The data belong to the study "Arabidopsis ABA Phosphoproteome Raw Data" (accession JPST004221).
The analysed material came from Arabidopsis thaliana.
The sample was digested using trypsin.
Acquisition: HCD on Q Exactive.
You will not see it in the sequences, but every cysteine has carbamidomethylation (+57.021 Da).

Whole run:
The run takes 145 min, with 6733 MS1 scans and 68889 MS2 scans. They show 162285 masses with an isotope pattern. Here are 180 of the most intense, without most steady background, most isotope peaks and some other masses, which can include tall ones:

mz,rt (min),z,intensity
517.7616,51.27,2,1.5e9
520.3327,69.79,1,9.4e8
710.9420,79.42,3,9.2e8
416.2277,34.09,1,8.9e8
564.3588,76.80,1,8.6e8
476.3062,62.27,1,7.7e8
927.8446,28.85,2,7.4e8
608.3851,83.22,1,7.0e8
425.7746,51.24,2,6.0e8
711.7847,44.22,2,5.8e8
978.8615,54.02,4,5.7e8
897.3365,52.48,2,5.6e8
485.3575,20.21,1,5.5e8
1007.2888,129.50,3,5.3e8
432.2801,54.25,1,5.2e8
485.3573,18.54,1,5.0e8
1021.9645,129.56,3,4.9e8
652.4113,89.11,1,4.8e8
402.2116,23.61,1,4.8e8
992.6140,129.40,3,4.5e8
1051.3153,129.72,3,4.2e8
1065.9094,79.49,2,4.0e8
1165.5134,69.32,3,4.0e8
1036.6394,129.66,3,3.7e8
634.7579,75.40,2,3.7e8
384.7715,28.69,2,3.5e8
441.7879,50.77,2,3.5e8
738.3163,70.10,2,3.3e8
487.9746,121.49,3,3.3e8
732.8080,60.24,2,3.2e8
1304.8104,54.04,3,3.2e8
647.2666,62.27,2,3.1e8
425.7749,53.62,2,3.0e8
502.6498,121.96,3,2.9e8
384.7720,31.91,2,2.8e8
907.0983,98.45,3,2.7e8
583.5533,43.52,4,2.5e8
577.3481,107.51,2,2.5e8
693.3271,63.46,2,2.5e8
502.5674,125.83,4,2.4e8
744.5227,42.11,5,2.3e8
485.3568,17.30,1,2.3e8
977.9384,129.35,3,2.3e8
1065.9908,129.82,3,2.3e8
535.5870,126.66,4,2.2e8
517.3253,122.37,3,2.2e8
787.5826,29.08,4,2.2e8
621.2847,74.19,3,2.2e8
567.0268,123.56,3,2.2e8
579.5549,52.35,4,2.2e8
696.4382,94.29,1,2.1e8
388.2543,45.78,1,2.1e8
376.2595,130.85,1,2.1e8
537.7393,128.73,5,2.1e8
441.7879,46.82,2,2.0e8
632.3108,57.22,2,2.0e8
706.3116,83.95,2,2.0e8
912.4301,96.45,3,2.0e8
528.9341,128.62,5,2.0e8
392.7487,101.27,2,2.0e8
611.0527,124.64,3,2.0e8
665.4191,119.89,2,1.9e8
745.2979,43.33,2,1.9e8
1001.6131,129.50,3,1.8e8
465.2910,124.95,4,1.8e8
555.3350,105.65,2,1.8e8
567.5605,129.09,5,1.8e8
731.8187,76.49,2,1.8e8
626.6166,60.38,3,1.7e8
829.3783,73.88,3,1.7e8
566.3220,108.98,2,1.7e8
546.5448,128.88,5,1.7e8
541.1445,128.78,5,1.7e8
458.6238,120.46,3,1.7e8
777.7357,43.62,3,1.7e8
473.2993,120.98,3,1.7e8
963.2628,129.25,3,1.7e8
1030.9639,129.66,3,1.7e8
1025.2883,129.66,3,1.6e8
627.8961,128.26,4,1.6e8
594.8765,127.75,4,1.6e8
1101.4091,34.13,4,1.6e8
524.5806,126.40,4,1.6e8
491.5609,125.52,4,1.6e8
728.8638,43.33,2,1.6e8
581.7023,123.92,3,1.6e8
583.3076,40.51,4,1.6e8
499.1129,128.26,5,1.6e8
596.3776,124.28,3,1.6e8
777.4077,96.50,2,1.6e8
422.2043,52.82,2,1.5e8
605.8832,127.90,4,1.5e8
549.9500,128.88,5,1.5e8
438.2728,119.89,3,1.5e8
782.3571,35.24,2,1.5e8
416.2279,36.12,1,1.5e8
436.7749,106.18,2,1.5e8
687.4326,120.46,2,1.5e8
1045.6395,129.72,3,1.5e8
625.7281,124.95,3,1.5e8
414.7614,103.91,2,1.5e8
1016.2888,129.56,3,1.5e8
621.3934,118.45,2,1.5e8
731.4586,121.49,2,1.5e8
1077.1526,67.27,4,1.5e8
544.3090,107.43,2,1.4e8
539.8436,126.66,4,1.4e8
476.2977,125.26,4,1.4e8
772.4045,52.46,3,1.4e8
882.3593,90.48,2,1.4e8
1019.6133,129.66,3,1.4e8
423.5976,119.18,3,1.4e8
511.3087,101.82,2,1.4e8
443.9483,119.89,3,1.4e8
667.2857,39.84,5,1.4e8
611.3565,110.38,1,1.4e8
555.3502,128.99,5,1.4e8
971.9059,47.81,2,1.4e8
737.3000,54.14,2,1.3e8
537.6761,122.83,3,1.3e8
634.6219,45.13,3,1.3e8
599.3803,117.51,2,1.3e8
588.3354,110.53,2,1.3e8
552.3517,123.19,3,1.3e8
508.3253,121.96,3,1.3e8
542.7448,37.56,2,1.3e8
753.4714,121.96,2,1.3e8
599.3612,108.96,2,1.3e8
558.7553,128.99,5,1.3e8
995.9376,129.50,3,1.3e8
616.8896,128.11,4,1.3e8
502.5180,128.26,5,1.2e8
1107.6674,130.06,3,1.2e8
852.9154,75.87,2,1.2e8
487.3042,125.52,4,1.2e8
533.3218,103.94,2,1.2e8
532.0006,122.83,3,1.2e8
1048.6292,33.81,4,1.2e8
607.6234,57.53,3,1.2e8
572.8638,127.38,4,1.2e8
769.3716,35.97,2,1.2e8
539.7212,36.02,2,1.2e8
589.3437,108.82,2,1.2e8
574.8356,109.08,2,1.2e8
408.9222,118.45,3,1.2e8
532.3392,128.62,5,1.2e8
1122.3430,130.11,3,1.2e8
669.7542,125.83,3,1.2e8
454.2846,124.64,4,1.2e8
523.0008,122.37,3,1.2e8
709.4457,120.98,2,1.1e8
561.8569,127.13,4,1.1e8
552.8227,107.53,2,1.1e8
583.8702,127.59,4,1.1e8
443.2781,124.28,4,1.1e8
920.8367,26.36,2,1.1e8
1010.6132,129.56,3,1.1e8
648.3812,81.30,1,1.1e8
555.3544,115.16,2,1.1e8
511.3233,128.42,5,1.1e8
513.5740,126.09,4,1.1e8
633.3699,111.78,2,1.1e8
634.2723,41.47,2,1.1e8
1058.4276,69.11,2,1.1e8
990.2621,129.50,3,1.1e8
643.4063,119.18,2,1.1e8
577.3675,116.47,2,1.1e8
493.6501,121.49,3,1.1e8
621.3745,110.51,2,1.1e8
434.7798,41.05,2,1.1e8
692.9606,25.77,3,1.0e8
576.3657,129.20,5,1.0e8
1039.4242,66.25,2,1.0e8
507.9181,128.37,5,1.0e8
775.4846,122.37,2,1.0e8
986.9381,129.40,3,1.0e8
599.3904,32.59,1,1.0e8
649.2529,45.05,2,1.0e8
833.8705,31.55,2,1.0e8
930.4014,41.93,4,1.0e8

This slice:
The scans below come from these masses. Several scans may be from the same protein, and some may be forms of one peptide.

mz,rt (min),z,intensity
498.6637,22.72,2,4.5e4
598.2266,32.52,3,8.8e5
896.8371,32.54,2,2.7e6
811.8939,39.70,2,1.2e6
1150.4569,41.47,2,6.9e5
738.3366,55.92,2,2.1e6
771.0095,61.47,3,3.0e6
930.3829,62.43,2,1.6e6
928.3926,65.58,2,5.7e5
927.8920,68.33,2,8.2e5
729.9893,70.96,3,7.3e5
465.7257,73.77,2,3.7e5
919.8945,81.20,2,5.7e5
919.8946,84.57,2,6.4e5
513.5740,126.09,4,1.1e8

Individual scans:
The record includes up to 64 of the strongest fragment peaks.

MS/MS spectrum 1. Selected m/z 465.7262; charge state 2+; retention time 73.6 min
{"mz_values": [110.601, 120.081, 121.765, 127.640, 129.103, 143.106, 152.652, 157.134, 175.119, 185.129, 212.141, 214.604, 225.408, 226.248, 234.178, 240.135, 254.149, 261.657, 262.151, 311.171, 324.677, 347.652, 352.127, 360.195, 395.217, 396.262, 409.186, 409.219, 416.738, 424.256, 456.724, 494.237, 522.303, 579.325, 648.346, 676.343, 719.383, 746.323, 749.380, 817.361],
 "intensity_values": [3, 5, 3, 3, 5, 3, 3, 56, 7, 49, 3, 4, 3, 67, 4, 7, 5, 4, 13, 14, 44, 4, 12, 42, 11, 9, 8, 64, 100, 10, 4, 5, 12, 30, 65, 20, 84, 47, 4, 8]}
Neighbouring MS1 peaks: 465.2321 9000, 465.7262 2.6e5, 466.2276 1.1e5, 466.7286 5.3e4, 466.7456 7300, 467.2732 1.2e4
Fragment ions: [(175.119, "y1 +R"), (262.151, "y2 +S"), (409.219, "y3 +F"), (522.303, "y4 +I"), (261.657, "y4^2"), (579.325, "y5 +G"), (746.323, "y6 +S(ph)"), (817.361, "y7 +A"), (409.186, "y7^2"), (185.129, "b2 +LA"), (352.127, "b3 +S(ph)"), (648.346, "y6-H3PO4"), (324.677, "y6-H3PO4^2"), (719.383, "y7-H3PO4"), (360.195, "y7-H3PO4^2"), (254.149, "b3-H3PO4"), (311.171, "b4-H3PO4"), (424.256, "b5-H3PO4"), (157.134, "a2"), (416.738, "parent-H3PO4^2"), (456.724, "parent-H2O^2"), (120.081, "imm(F)")]
Proposed peptides:
1. LAS(ph)GIFSR, very high

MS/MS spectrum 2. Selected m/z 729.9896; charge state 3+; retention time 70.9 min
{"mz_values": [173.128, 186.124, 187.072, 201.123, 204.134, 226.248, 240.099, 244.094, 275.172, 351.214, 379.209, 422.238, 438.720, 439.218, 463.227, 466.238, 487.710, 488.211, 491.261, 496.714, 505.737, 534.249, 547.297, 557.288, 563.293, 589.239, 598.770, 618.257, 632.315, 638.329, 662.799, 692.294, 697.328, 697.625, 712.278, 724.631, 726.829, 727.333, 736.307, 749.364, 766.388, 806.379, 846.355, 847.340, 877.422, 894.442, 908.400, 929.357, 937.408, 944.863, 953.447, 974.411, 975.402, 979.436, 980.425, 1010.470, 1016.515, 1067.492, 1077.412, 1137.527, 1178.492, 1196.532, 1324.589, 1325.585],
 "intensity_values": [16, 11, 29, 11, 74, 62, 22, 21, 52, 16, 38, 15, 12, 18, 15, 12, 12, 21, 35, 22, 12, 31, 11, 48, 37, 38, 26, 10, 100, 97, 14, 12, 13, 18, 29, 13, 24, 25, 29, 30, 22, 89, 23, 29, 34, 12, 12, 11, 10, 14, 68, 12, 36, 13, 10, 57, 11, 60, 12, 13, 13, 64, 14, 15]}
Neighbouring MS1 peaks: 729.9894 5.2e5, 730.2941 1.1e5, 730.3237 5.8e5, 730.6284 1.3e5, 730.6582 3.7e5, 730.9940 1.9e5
Fragment ions: [(204.134, "y2 +GK"), (275.172, "y3 +A"), (422.238, "y4 +F"), (589.239, "y5 +S(ph)"), (736.307, "y6 +F"), (496.714, "y8^2 +QQ"), (1178.492, "y10 +GE"), (618.257, "y11^2 +G"), (379.209, "b4"), (547.297, "b6 +PA"), (806.379, "b9 +SGD"), (953.447, "b10 +F"), (1010.470, "b11 +G"), (505.737, "b11^2"), (1067.492, "b12 +G"), (534.249, "b12^2"), (1196.532, "b13 +E"), (598.770, "b13^2"), (1324.589, "b14 +Q"), (662.799, "b14^2"), (726.829, "b15^2 +Q"), (186.124, "y2-H2O"), (491.261, "y5-H3PO4"), (638.329, "y6-H3PO4"), (766.388, "y7-H3PO4"), (846.355, "y7-H2O"), (847.340, "y7-NH3"), (894.442, "y8-H3PO4"), (974.411, "y8-H2O"), (975.402, "y8-NH3"), (487.710, "y8-H2O^2"), (1137.527, "y11-H3PO4"), (908.400, "b18-H3PO4^2"), (351.214, "a4"), (697.328, "parent-H3PO4^3"), (187.072, "internal-GE"), (244.094, "internal-GGE"), (727.333, "b15^2 13C"), (1325.585, "b14 13C")]
Proposed peptides:
1. AVAHPASGDFGGEQQFS(ph)FAGK, very high

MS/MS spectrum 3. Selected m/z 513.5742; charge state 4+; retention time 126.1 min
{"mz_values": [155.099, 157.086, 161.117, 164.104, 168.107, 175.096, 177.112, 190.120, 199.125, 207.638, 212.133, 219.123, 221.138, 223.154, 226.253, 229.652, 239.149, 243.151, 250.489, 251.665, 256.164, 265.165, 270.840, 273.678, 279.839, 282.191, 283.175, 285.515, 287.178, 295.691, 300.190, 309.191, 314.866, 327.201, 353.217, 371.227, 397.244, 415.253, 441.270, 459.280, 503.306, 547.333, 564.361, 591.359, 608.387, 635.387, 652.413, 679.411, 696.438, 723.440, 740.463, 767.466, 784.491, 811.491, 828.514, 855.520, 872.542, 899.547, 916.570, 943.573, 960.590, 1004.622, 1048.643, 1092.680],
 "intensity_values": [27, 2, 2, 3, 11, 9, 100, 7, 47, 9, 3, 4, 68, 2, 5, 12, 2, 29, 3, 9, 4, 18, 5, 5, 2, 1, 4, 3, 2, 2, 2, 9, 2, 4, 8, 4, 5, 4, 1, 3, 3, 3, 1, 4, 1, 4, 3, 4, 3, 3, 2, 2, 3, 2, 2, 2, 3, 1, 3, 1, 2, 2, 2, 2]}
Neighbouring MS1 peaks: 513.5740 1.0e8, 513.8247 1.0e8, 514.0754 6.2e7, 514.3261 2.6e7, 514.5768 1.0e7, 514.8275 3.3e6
Fragment ions: -
Proposed peptides: no peptide assigned

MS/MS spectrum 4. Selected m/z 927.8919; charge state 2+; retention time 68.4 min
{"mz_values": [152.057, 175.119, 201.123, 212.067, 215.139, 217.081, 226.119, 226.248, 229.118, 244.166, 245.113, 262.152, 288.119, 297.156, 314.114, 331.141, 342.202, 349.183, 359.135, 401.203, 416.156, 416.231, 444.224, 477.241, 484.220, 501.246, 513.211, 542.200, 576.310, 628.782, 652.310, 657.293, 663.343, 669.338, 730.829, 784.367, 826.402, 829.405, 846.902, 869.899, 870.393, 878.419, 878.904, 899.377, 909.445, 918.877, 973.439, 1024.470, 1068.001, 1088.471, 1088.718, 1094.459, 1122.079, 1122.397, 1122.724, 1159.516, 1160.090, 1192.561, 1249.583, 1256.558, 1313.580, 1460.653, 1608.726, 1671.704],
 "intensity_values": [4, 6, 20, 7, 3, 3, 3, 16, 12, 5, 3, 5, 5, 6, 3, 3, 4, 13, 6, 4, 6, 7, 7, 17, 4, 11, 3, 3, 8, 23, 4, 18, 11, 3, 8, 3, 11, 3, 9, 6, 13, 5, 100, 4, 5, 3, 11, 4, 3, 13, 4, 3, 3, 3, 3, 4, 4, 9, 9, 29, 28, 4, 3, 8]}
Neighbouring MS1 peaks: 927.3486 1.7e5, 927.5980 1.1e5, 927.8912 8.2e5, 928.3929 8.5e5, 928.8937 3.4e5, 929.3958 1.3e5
Fragment ions: [(175.119, "y1 +R"), (262.152, "y2 +S"), (349.183, "y3 +S"), (477.241, "y4 +Q"), (576.310, "y5 +V"), (663.343, "y6 +S"), (826.402, "y7 +Y"), (973.439, "y8 +M(ox)"), (1088.471, "y9 +D"), (1159.516, "y10 +A"), (1256.558, "y11 +P"), (628.782, "y11^2"), (1313.580, "y12 +G"), (657.293, "y12^2"), (1460.653, "y13 +F"), (730.829, "y13^2"), (542.200, "b4"), (909.445, "y8-CH4SO"), (1024.470, "y9-CH4SO"), (1192.561, "y11-CH4SO"), (1249.583, "y12-CH4SO"), (297.156, "b3-H3PO4"), (444.224, "b4-H3PO4"), (501.246, "b5-H3PO4"), (669.338, "b7-H3PO4"), (784.367, "b8-H3PO4"), (1094.459, "b10-H3PO4"), (878.904, "parent-H3PO4^2"), (918.877, "parent-H2O^2"), (226.119, "internal-GPA")]
Proposed peptides:
1. LS(ph)NFGPADM(ox)YSVQSSR, very high

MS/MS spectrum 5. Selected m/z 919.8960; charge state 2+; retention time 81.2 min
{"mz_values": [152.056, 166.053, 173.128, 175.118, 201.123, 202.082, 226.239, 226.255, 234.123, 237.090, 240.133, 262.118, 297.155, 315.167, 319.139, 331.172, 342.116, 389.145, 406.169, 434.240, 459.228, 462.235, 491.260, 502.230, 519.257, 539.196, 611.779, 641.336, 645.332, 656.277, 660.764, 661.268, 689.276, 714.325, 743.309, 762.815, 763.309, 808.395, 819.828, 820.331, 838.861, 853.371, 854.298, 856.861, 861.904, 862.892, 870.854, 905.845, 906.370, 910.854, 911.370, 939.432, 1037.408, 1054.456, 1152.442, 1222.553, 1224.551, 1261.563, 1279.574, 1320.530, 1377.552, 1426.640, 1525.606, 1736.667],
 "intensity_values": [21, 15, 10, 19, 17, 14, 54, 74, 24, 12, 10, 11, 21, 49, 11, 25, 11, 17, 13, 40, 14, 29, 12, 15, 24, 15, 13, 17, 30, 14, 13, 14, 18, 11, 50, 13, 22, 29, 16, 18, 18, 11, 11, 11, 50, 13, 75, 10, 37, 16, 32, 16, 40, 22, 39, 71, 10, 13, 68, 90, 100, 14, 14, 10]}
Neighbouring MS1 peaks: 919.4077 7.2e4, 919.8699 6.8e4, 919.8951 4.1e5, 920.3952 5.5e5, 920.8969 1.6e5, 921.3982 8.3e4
Fragment ions: [(175.118, "y1 +R"), (342.116, "y2 +S(ph)"), (656.277, "y5 +VQS"), (743.309, "y6 +S"), (906.370, "y7 +Y"), (1037.408, "y8 +M"), (1152.442, "y9 +D"), (1320.530, "y11 +PA"), (660.764, "y11^2"), (1377.552, "y12 +G"), (689.276, "y12^2"), (762.815, "y13^2 +F"), (819.828, "y14^2 +N"), (201.123, "b2 +LS"), (315.167, "b3 +N"), (462.235, "b4 +F"), (519.257, "b5 +G"), (331.172, "y3-H3PO4"), (459.228, "y4-H3PO4"), (539.196, "y4-H2O"), (645.332, "y6-H3PO4"), (808.395, "y7-H3PO4"), (939.432, "y8-H3PO4"), (1054.456, "y9-H3PO4"), (1222.553, "y11-H3PO4"), (611.779, "y11-H3PO4^2"), (1279.574, "y12-H3PO4"), (1426.640, "y13-H3PO4"), (297.155, "b3-H2O"), (502.230, "b5-NH3"), (173.128, "a2"), (434.240, "a4"), (491.260, "a5"), (911.370, "parent-NH3^2"), (202.082, "internal-SN"), (234.123, "internal-NF-CO"), (262.118, "internal-NF"), (319.139, "internal-NFG"), (406.169, "internal-SNFG"), (661.268, "y11^2 13C"), (820.331, "y14^2 13C")]
Proposed peptides:
1. LSNFGPADMYSVQSS(ph)R, high
2. LSNFGPADMYSVQS(ph)SR, very low

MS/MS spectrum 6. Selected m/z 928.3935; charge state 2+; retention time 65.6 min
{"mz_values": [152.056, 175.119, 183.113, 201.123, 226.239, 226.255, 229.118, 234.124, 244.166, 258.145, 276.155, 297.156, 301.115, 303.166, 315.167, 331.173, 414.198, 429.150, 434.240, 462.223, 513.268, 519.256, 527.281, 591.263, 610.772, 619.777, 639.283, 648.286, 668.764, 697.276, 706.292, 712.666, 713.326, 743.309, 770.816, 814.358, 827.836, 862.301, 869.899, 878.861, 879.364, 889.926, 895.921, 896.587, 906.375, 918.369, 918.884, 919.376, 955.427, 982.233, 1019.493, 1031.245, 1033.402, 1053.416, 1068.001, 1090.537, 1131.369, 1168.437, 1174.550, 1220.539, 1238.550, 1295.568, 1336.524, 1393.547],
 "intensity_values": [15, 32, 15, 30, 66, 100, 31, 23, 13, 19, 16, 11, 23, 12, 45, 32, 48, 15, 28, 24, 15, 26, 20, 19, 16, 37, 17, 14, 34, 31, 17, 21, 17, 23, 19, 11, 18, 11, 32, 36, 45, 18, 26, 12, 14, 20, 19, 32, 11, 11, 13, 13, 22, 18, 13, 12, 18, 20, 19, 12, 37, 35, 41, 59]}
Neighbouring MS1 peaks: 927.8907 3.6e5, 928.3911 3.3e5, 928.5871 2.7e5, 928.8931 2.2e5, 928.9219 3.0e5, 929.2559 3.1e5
Fragment ions: [(175.119, "y1 +R"), (429.150, "y3 +SS(ph)"), (743.309, "y6 +SVQ"), (906.375, "y7 +Y"), (1053.416, "y8 +M(ox)"), (1168.437, "y9 +D"), (1336.524, "y11 +PA"), (668.764, "y11^2"), (1393.547, "y12 +G"), (697.276, "y12^2"), (770.816, "y13^2 +F"), (827.836, "y14^2 +N"), (201.123, "b2 +LS"), (315.167, "b3 +N"), (519.256, "b5 +FG"), (331.173, "y3-H3PO4"), (955.427, "y8-H3PO4"), (1238.550, "y11-H3PO4"), (619.777, "y11-H3PO4^2"), (1295.568, "y12-H3PO4"), (648.286, "y12-H3PO4^2"), (183.113, "b2-H2O"), (297.156, "b3-H2O"), (918.884, "parent-H2O^2"), (919.376, "parent-NH3^2")]
Proposed peptides:
1. LSNFGPADM(ox)YSVQSS(ph)R at M+1, low
2. LSNFGPADM(ox)YSVQS(ph)SR at M+1, low

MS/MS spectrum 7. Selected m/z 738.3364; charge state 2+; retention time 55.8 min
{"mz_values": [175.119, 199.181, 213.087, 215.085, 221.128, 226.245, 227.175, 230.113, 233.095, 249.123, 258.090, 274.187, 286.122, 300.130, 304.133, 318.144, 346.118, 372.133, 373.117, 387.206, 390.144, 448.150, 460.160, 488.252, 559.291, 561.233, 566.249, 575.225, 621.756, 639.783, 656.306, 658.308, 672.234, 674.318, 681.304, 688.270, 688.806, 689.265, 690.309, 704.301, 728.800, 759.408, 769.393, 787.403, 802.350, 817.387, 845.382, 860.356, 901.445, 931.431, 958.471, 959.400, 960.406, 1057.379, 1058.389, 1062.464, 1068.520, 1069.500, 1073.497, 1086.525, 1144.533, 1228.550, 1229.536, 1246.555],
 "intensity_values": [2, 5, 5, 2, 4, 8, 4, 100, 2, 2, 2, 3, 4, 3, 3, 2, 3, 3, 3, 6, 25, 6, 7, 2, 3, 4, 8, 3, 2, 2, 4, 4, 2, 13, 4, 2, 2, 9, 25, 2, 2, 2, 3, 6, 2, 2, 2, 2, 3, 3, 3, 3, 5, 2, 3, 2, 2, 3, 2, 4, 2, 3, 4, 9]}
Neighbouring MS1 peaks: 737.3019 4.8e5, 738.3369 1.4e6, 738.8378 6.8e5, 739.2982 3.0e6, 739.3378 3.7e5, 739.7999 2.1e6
Fragment ions: -
Proposed peptides: unidentified

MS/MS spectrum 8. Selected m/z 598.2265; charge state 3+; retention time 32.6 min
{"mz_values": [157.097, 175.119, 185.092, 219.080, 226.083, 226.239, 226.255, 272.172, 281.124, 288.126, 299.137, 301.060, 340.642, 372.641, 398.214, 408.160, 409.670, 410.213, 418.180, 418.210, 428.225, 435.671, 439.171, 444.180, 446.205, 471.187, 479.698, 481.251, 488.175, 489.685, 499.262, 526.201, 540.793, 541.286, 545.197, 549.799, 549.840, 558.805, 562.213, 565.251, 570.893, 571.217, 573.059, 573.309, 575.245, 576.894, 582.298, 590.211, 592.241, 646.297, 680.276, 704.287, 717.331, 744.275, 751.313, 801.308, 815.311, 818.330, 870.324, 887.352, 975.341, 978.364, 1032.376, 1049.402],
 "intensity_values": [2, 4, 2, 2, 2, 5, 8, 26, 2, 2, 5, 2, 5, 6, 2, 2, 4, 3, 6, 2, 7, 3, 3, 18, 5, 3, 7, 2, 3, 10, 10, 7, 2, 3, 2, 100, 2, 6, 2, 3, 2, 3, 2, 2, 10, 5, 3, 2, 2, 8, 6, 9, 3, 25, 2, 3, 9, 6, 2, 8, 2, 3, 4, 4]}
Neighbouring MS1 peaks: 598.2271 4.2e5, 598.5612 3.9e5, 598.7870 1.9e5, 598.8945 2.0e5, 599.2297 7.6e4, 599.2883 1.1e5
Fragment ions: [(175.119, "y1 +R"), (272.172, "y2 +P"), (439.171, "y3 +S(ph)"), (526.201, "y4 +S"), (744.275, "y6 +M(ox)A"), (372.641, "y6^2"), (815.311, "y7 +A"), (408.160, "y7^2"), (975.341, "y8 +C"), (488.175, "y8^2"), (545.197, "y9^2 +N"), (185.092, "b2 +PS"), (299.137, "b3 +N"), (446.205, "b4 +F"), (575.245, "b5 +E"), (704.287, "b6 +E"), (818.330, "b7 +N"), (978.364, "b8 +C"), (1049.402, "b9 +A"), (428.225, "y4-H3PO4"), (499.262, "y5-H3PO4"), (646.297, "y6-H3PO4"), (680.276, "y6-CH4SO"), (340.642, "y6-CH4SO^2"), (717.331, "y7-H3PO4"), (751.313, "y7-CH4SO"), (281.124, "b3-H2O"), (801.308, "b7-NH3"), (1032.376, "b9-NH3"), (157.097, "a2"), (418.210, "a4"), (576.894, "parent-CH4SO^3"), (219.080, "internal-AM(ox)")]
Proposed peptides:
1. PSNFEENCAM(ox)ASS(ph)PR, high

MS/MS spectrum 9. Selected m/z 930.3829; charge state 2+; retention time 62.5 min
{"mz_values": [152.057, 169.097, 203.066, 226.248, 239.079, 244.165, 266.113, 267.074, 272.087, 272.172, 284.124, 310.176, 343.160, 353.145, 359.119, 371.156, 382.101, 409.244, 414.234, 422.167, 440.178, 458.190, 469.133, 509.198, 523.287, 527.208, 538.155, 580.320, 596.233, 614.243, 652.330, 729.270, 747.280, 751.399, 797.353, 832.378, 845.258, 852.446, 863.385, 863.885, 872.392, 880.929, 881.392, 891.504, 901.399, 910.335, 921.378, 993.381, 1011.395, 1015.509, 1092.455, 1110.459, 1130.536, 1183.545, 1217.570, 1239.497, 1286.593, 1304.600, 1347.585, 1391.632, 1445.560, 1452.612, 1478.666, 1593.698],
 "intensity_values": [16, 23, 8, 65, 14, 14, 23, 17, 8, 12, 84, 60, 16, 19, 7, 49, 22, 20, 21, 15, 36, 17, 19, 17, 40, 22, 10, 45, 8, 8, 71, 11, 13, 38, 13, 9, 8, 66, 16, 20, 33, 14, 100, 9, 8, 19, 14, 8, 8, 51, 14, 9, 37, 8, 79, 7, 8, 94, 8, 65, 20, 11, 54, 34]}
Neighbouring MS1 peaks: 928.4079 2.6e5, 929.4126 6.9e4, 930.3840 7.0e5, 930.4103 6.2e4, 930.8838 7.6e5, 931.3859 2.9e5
Fragment ions: [(310.176, "y2 +YK"), (409.244, "y3 +V"), (523.287, "y4 +N"), (652.330, "y5 +E"), (751.399, "y6 +V"), (852.446, "y7 +T"), (1015.509, "y8 +Y"), (1130.536, "y9 +D"), (1217.570, "y10 +S"), (1304.600, "y11 +S"), (1391.632, "y12 +S"), (1478.666, "y13 +S"), (1593.698, "y14 +D"), (797.353, "y14^2"), (267.074, "b2 +S(ph)V"), (382.101, "b3 +D"), (469.133, "b4 +S"), (845.258, "b8"), (1286.593, "y11-H2O"), (169.097, "b2-H3PO4"), (284.124, "b3-H3PO4"), (371.156, "b4-H3PO4"), (458.190, "b5-H3PO4"), (538.155, "b5-H2O"), (747.280, "b8-H3PO4"), (910.335, "b9-H3PO4"), (1011.395, "b10-H3PO4"), (1110.459, "b11-H3PO4"), (1239.497, "b12-H3PO4"), (1452.612, "b14-H3PO4"), (239.079, "a2"), (881.392, "parent-H3PO4^2"), (921.378, "parent-H2O^2"), (203.066, "internal-DS"), (343.160, "internal-VEN")]
Proposed peptides:
1. S(ph)VDSSSSDYTVENVYK, very high

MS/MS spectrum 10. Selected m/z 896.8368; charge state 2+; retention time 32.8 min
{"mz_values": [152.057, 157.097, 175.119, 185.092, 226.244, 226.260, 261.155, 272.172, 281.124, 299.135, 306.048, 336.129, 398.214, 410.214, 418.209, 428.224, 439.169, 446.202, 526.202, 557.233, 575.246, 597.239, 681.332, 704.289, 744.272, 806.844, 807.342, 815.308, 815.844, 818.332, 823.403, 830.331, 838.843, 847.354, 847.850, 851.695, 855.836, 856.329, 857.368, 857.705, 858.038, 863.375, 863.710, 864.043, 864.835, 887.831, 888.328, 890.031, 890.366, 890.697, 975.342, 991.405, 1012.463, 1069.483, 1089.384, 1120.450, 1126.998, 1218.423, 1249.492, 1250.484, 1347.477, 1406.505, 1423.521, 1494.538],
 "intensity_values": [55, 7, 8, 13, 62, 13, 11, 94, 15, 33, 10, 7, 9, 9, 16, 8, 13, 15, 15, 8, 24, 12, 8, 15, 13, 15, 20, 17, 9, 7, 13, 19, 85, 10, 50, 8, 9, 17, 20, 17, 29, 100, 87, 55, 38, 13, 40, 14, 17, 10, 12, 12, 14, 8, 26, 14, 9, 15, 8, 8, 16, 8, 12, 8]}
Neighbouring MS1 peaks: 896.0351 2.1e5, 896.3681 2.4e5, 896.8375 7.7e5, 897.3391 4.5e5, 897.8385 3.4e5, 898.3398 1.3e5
The same neutral mass as scan 8, at another charge and at about the same time. The peaks in common include that scan's b7, y1, y2, y3, y4, y6, y7 and y8.
Fragment ions: [(175.119, "y1 +R"), (272.172, "y2 +P"), (439.169, "y3 +S(ph)"), (526.202, "y4 +S"), (597.239, "y5 +A"), (744.272, "y6 +M(ox)"), (815.308, "y7 +A"), (975.342, "y8 +C"), (1089.384, "y9 +N"), (1218.423, "y10 +E"), (1347.477, "y11 +E"), (1494.538, "y12 +F"), (185.092, "b2 +PS"), (299.135, "b3 +N"), (446.202, "b4 +F"), (575.246, "b5 +E"), (704.289, "b6 +E"), (818.332, "b7 +N"), (428.224, "y4-H3PO4"), (991.405, "y9-H3PO4"), (1120.450, "y10-H3PO4"), (1249.492, "y11-H3PO4"), (281.124, "b3-H2O"), (557.233, "b5-H2O"), (1423.521, "b13-H3PO4"), (157.097, "a2"), (418.209, "a4"), (847.850, "parent-H3PO4^2"), (864.835, "parent-CH4SO^2"), (887.831, "parent-H2O^2"), (888.328, "parent-NH3^2")]
Proposed peptides:
1. PSNFEENCAM(ox)ASS(ph)PR, very high

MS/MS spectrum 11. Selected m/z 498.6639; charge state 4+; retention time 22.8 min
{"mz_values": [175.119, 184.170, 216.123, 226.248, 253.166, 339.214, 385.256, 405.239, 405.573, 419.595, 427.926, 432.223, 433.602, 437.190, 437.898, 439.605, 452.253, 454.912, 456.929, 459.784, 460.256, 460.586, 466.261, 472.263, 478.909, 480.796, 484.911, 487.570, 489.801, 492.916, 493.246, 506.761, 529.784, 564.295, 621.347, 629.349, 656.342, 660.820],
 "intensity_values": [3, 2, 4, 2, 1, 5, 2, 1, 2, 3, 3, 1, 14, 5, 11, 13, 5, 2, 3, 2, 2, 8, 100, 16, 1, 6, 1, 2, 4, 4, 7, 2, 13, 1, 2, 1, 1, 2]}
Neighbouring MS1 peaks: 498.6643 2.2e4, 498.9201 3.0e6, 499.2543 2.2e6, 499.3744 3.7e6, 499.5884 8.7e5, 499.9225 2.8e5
Fragment ions: -
Proposed peptides: none found

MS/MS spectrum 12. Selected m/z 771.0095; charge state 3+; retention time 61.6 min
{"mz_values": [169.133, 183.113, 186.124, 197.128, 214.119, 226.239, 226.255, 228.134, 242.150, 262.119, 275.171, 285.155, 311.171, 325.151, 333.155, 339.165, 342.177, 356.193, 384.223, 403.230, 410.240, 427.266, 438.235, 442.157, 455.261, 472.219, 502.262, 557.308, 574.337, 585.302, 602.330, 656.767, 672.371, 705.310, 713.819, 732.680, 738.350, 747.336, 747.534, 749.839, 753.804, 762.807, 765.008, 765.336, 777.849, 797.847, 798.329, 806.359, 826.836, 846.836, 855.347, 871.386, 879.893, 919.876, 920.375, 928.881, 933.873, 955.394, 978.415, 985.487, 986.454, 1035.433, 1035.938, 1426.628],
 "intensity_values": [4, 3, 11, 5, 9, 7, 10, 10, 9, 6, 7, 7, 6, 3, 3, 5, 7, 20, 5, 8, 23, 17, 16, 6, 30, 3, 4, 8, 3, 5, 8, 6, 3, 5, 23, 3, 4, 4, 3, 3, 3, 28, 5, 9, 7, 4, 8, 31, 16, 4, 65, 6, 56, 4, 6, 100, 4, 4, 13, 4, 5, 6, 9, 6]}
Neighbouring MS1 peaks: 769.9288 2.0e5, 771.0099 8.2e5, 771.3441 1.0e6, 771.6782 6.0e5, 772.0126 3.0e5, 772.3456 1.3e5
Fragment ions: [(275.171, "y3 +GAK"), (403.230, "y4 +Q"), (955.394, "y9"), (656.767, "y12^2 +NDQ"), (762.807, "y14^2 +PD"), (798.329, "y15^2 +A"), (826.836, "y16^2 +G"), (855.347, "y17^2 +G"), (928.881, "y18^2 +F"), (978.415, "y19^2 +V"), (1035.433, "y20^2 +N"), (242.150, "b3 +AGL"), (356.193, "b4 +N"), (455.261, "b5 +V"), (602.330, "b6 +F"), (985.487, "y10-H3PO4"), (1426.628, "y14-H3PO4"), (713.819, "y14-H3PO4^2"), (753.804, "y14-H2O^2"), (777.849, "y16-H3PO4^2"), (806.359, "y17-H3PO4^2"), (846.836, "y17-NH3^2"), (879.893, "y18-H3PO4^2"), (919.876, "y18-H2O^2"), (920.375, "y18-NH3^2"), (986.454, "y20-H3PO4^2"), (339.165, "b4-NH3"), (438.235, "b5-NH3"), (585.302, "b6-NH3"), (427.266, "a5"), (574.337, "a6"), (738.350, "parent-H3PO4^3"), (765.008, "parent-H2O^3"), (765.336, "parent-NH3^3"), (186.124, "internal-NV-CO"), (214.119, "internal-NV"), (228.134, "internal-LN"), (262.119, "internal-FGG"), (285.155, "internal-GLN"), (333.155, "internal-FGGA"), (384.223, "internal-GLNV"), (442.157, "internal-PDND"), (1035.938, "y20^2 13C")]
Proposed peptides:
1. AGLNVFGGAPDNDQGGRS(ph)DQGAK, very high

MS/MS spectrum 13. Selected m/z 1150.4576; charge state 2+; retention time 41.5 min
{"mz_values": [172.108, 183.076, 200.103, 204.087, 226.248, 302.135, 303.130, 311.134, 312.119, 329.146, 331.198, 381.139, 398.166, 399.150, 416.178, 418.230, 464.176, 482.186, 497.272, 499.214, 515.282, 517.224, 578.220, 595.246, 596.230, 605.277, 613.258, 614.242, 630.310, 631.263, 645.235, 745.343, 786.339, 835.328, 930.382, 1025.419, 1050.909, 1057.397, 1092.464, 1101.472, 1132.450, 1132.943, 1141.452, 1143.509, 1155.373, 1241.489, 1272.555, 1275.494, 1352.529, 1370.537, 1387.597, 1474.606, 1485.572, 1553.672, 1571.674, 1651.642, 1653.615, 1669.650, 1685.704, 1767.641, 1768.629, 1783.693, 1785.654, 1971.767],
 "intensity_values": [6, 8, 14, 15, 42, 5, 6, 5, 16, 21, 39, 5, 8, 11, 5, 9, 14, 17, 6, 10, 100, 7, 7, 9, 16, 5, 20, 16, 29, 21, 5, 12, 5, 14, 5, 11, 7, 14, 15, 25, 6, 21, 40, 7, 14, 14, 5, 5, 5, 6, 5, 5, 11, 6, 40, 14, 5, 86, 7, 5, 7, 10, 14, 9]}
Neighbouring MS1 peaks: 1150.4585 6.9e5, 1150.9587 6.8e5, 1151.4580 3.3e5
Fragment ions: [(331.198, "y3 +PSK"), (418.230, "y4 +S"), (515.282, "y5 +P"), (630.310, "y6 +D"), (745.343, "y7 +D"), (1025.419, "y9 +S(ph)L"), (1241.489, "y11 +TD"), (1370.537, "y12 +E"), (1485.572, "y13 +D"), (1669.650, "y15 +PS"), (835.328, "y15^2"), (1783.693, "y16 +N"), (1971.767, "y18 +ST"), (1050.909, "y19^2 +E"), (200.103, "b2 +QA"), (329.146, "b3 +E"), (416.178, "b4 +S"), (517.224, "b5 +T"), (631.263, "b6 +N"), (930.382, "b9 +PSD"), (1275.494, "b12 +ETD"), (497.272, "y5-H2O"), (1143.509, "y11-H3PO4"), (1272.555, "y12-H3PO4"), (1352.529, "y12-H2O"), (1387.597, "y13-H3PO4"), (1474.606, "y14-H3PO4"), (1571.674, "y15-H3PO4"), (1651.642, "y15-H2O"), (786.339, "y15-H3PO4^2"), (1685.704, "y16-H3PO4"), (183.076, "b2-NH3"), (311.134, "b3-H2O"), (312.119, "b3-NH3"), (398.166, "b4-H2O"), (399.150, "b4-NH3"), (499.214, "b5-H2O"), (613.258, "b6-H2O"), (614.242, "b6-NH3"), (172.108, "a2"), (1101.472, "parent-H3PO4^2"), (1141.452, "parent-H2O^2"), (303.130, "internal-STN"), (645.235, "internal-PSDETD")]
Proposed peptides:
1. QAESTNPSDETDS(ph)LDDPSPSK, very high

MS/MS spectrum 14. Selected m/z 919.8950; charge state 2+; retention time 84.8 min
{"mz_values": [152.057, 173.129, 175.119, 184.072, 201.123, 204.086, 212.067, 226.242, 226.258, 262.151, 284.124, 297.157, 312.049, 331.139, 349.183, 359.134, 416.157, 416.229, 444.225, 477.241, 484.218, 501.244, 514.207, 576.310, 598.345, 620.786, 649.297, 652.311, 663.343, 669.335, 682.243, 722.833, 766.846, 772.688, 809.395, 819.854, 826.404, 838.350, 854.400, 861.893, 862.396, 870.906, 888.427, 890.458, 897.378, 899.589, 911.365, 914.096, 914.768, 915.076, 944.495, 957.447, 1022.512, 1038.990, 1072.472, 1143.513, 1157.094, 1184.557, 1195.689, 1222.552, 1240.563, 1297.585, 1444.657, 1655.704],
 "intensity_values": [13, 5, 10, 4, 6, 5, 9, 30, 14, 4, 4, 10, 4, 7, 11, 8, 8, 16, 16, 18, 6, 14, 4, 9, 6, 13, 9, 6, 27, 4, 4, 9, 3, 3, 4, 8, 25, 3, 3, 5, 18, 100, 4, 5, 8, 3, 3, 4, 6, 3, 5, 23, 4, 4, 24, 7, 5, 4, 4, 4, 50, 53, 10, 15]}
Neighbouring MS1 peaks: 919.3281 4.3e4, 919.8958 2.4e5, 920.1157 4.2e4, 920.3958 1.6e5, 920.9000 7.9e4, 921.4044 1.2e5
Against scan 4, the neutral mass is about 15.99 Da lighter. Recurring here: scan 4's y1, y2, y3, y4, y5, y6 and y7. Shifted by that mass, divided by the ion's charge: that scan's y8 to 957.447, y9 to 1072.472, y10 to 1143.513, y11 to 1240.563, y11^2 to 620.786.
Fragment ions: [(175.119, "y1 +R"), (262.151, "y2 +S"), (349.183, "y3 +S"), (477.241, "y4 +Q"), (576.310, "y5 +V"), (663.343, "y6 +S"), (826.404, "y7 +Y"), (957.447, "y8 +M"), (1072.472, "y9 +D"), (1143.513, "y10 +A"), (1240.563, "y11 +P"), (620.786, "y11^2"), (1297.585, "y12 +G"), (649.297, "y12^2"), (1444.657, "y13 +F"), (722.833, "y13^2"), (1222.552, "y11-H2O"), (297.157, "b3-H3PO4"), (444.225, "b4-H3PO4"), (501.244, "b5-H3PO4"), (669.335, "b7-H3PO4"), (870.906, "parent-H3PO4^2"), (284.124, "internal-PAD")]
Proposed peptides:
1. LS(ph)NFGPADMYSVQSSR, very high

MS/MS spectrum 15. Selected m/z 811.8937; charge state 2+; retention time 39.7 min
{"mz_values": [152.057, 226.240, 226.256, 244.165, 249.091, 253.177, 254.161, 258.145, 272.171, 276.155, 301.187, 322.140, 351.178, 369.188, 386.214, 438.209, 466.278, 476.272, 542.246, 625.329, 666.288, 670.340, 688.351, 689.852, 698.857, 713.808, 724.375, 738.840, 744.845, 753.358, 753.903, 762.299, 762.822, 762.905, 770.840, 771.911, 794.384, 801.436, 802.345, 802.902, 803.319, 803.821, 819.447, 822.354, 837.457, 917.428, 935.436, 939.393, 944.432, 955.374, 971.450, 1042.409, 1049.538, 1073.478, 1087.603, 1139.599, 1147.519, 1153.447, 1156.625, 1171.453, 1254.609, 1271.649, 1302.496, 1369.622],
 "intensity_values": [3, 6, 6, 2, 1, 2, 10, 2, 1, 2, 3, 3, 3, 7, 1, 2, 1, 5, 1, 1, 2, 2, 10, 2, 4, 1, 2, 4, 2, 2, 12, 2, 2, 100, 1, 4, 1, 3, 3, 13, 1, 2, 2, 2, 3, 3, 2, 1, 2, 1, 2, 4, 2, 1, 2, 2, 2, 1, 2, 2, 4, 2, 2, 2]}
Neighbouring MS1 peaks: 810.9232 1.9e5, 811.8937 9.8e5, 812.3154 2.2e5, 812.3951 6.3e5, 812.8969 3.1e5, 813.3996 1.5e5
Fragment ions: [(276.155, "y2 +EK"), (476.272, "y4 +SL"), (688.351, "y6 +PD"), (801.436, "y7 +L"), (1087.603, "y10 +ASK"), (1254.609, "y11 +S(ph)"), (1369.622, "y12 +D"), (254.161, "b2 +RP"), (369.188, "b3 +D"), (822.354, "b7"), (935.436, "b8 +L"), (1147.519, "b10 +PD"), (738.840, "b13^2 +SLE"), (258.145, "y2-H2O"), (670.340, "y6-H2O"), (1156.625, "y11-H3PO4"), (1271.649, "y12-H3PO4"), (351.178, "b3-H2O"), (438.209, "b4-H3PO4"), (724.375, "b7-H3PO4"), (837.457, "b8-H3PO4"), (917.428, "b8-H2O"), (1049.538, "b10-H3PO4"), (625.329, "b12-H3PO4^2"), (689.852, "b13-H3PO4^2"), (762.905, "parent-H3PO4^2"), (542.246, "internal-PDSLE")]
Proposed peptides:
1. RPDS(ph)ASKLPDSLEK, high

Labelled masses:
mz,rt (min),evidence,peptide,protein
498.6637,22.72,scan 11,unknown,-
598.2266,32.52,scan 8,PSNFEENCAM(ox)ASS(ph)PR,PIN3
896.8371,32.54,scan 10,PSNFEENCAM(ox)ASS(ph)PR,PIN3
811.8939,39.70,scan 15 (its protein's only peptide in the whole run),RPDS(ph)ASKLPDSLEK,At2g35920 (rests on one peptide)
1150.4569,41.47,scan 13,QAESTNPSDETDS(ph)LDDPSPSK,UBC23
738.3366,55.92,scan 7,unknown,-
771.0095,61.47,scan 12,AGLNVFGGAPDNDQGGRS(ph)DQGAK,PIN3
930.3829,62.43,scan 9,S(ph)VDSSSSDYTVENVYK,UBC23
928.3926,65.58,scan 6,LSNFGPADM(ox)YSVQSS(ph)R at M+1 (site uncertain),PIN3 (or a close relative)
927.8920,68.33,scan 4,LS(ph)NFGPADM(ox)YSVQSSR,PIN3 (or a close relative)
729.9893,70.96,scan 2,AVAHPASGDFGGEQQFS(ph)FAGK,PIN3
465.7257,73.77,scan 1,LAS(ph)GIFSR,UBC23
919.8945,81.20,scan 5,LSNFGPADMYSVQSS(ph)R (site uncertain),PIN3 (or a close relative)
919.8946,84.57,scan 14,LS(ph)NFGPADMYSVQSSR,PIN3 (or a close relative)
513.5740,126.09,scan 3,"probably a PEG-type polymer or detergent, one of a series 44.026 Da apart in neutral mass",-

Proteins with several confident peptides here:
- Scans 1, 9 and 13: 3 peptides of Probable ubiquitin-conjugating enzyme E2 23 (UBC23, Q9ZVX1). These scans cover residues 733-740 and 744-780 of its 1102 residues.
- Scans 2, 4, 5, 6, 8, 10, 12 and 14: 4 peptides of Auxin efflux carrier component 3 (PIN3, Q9S7Z8). These scans cover residues 261-276, 282-296, 372-394 and 411-431 of its 640 residues. 1 of the peptides could also come from a close relative.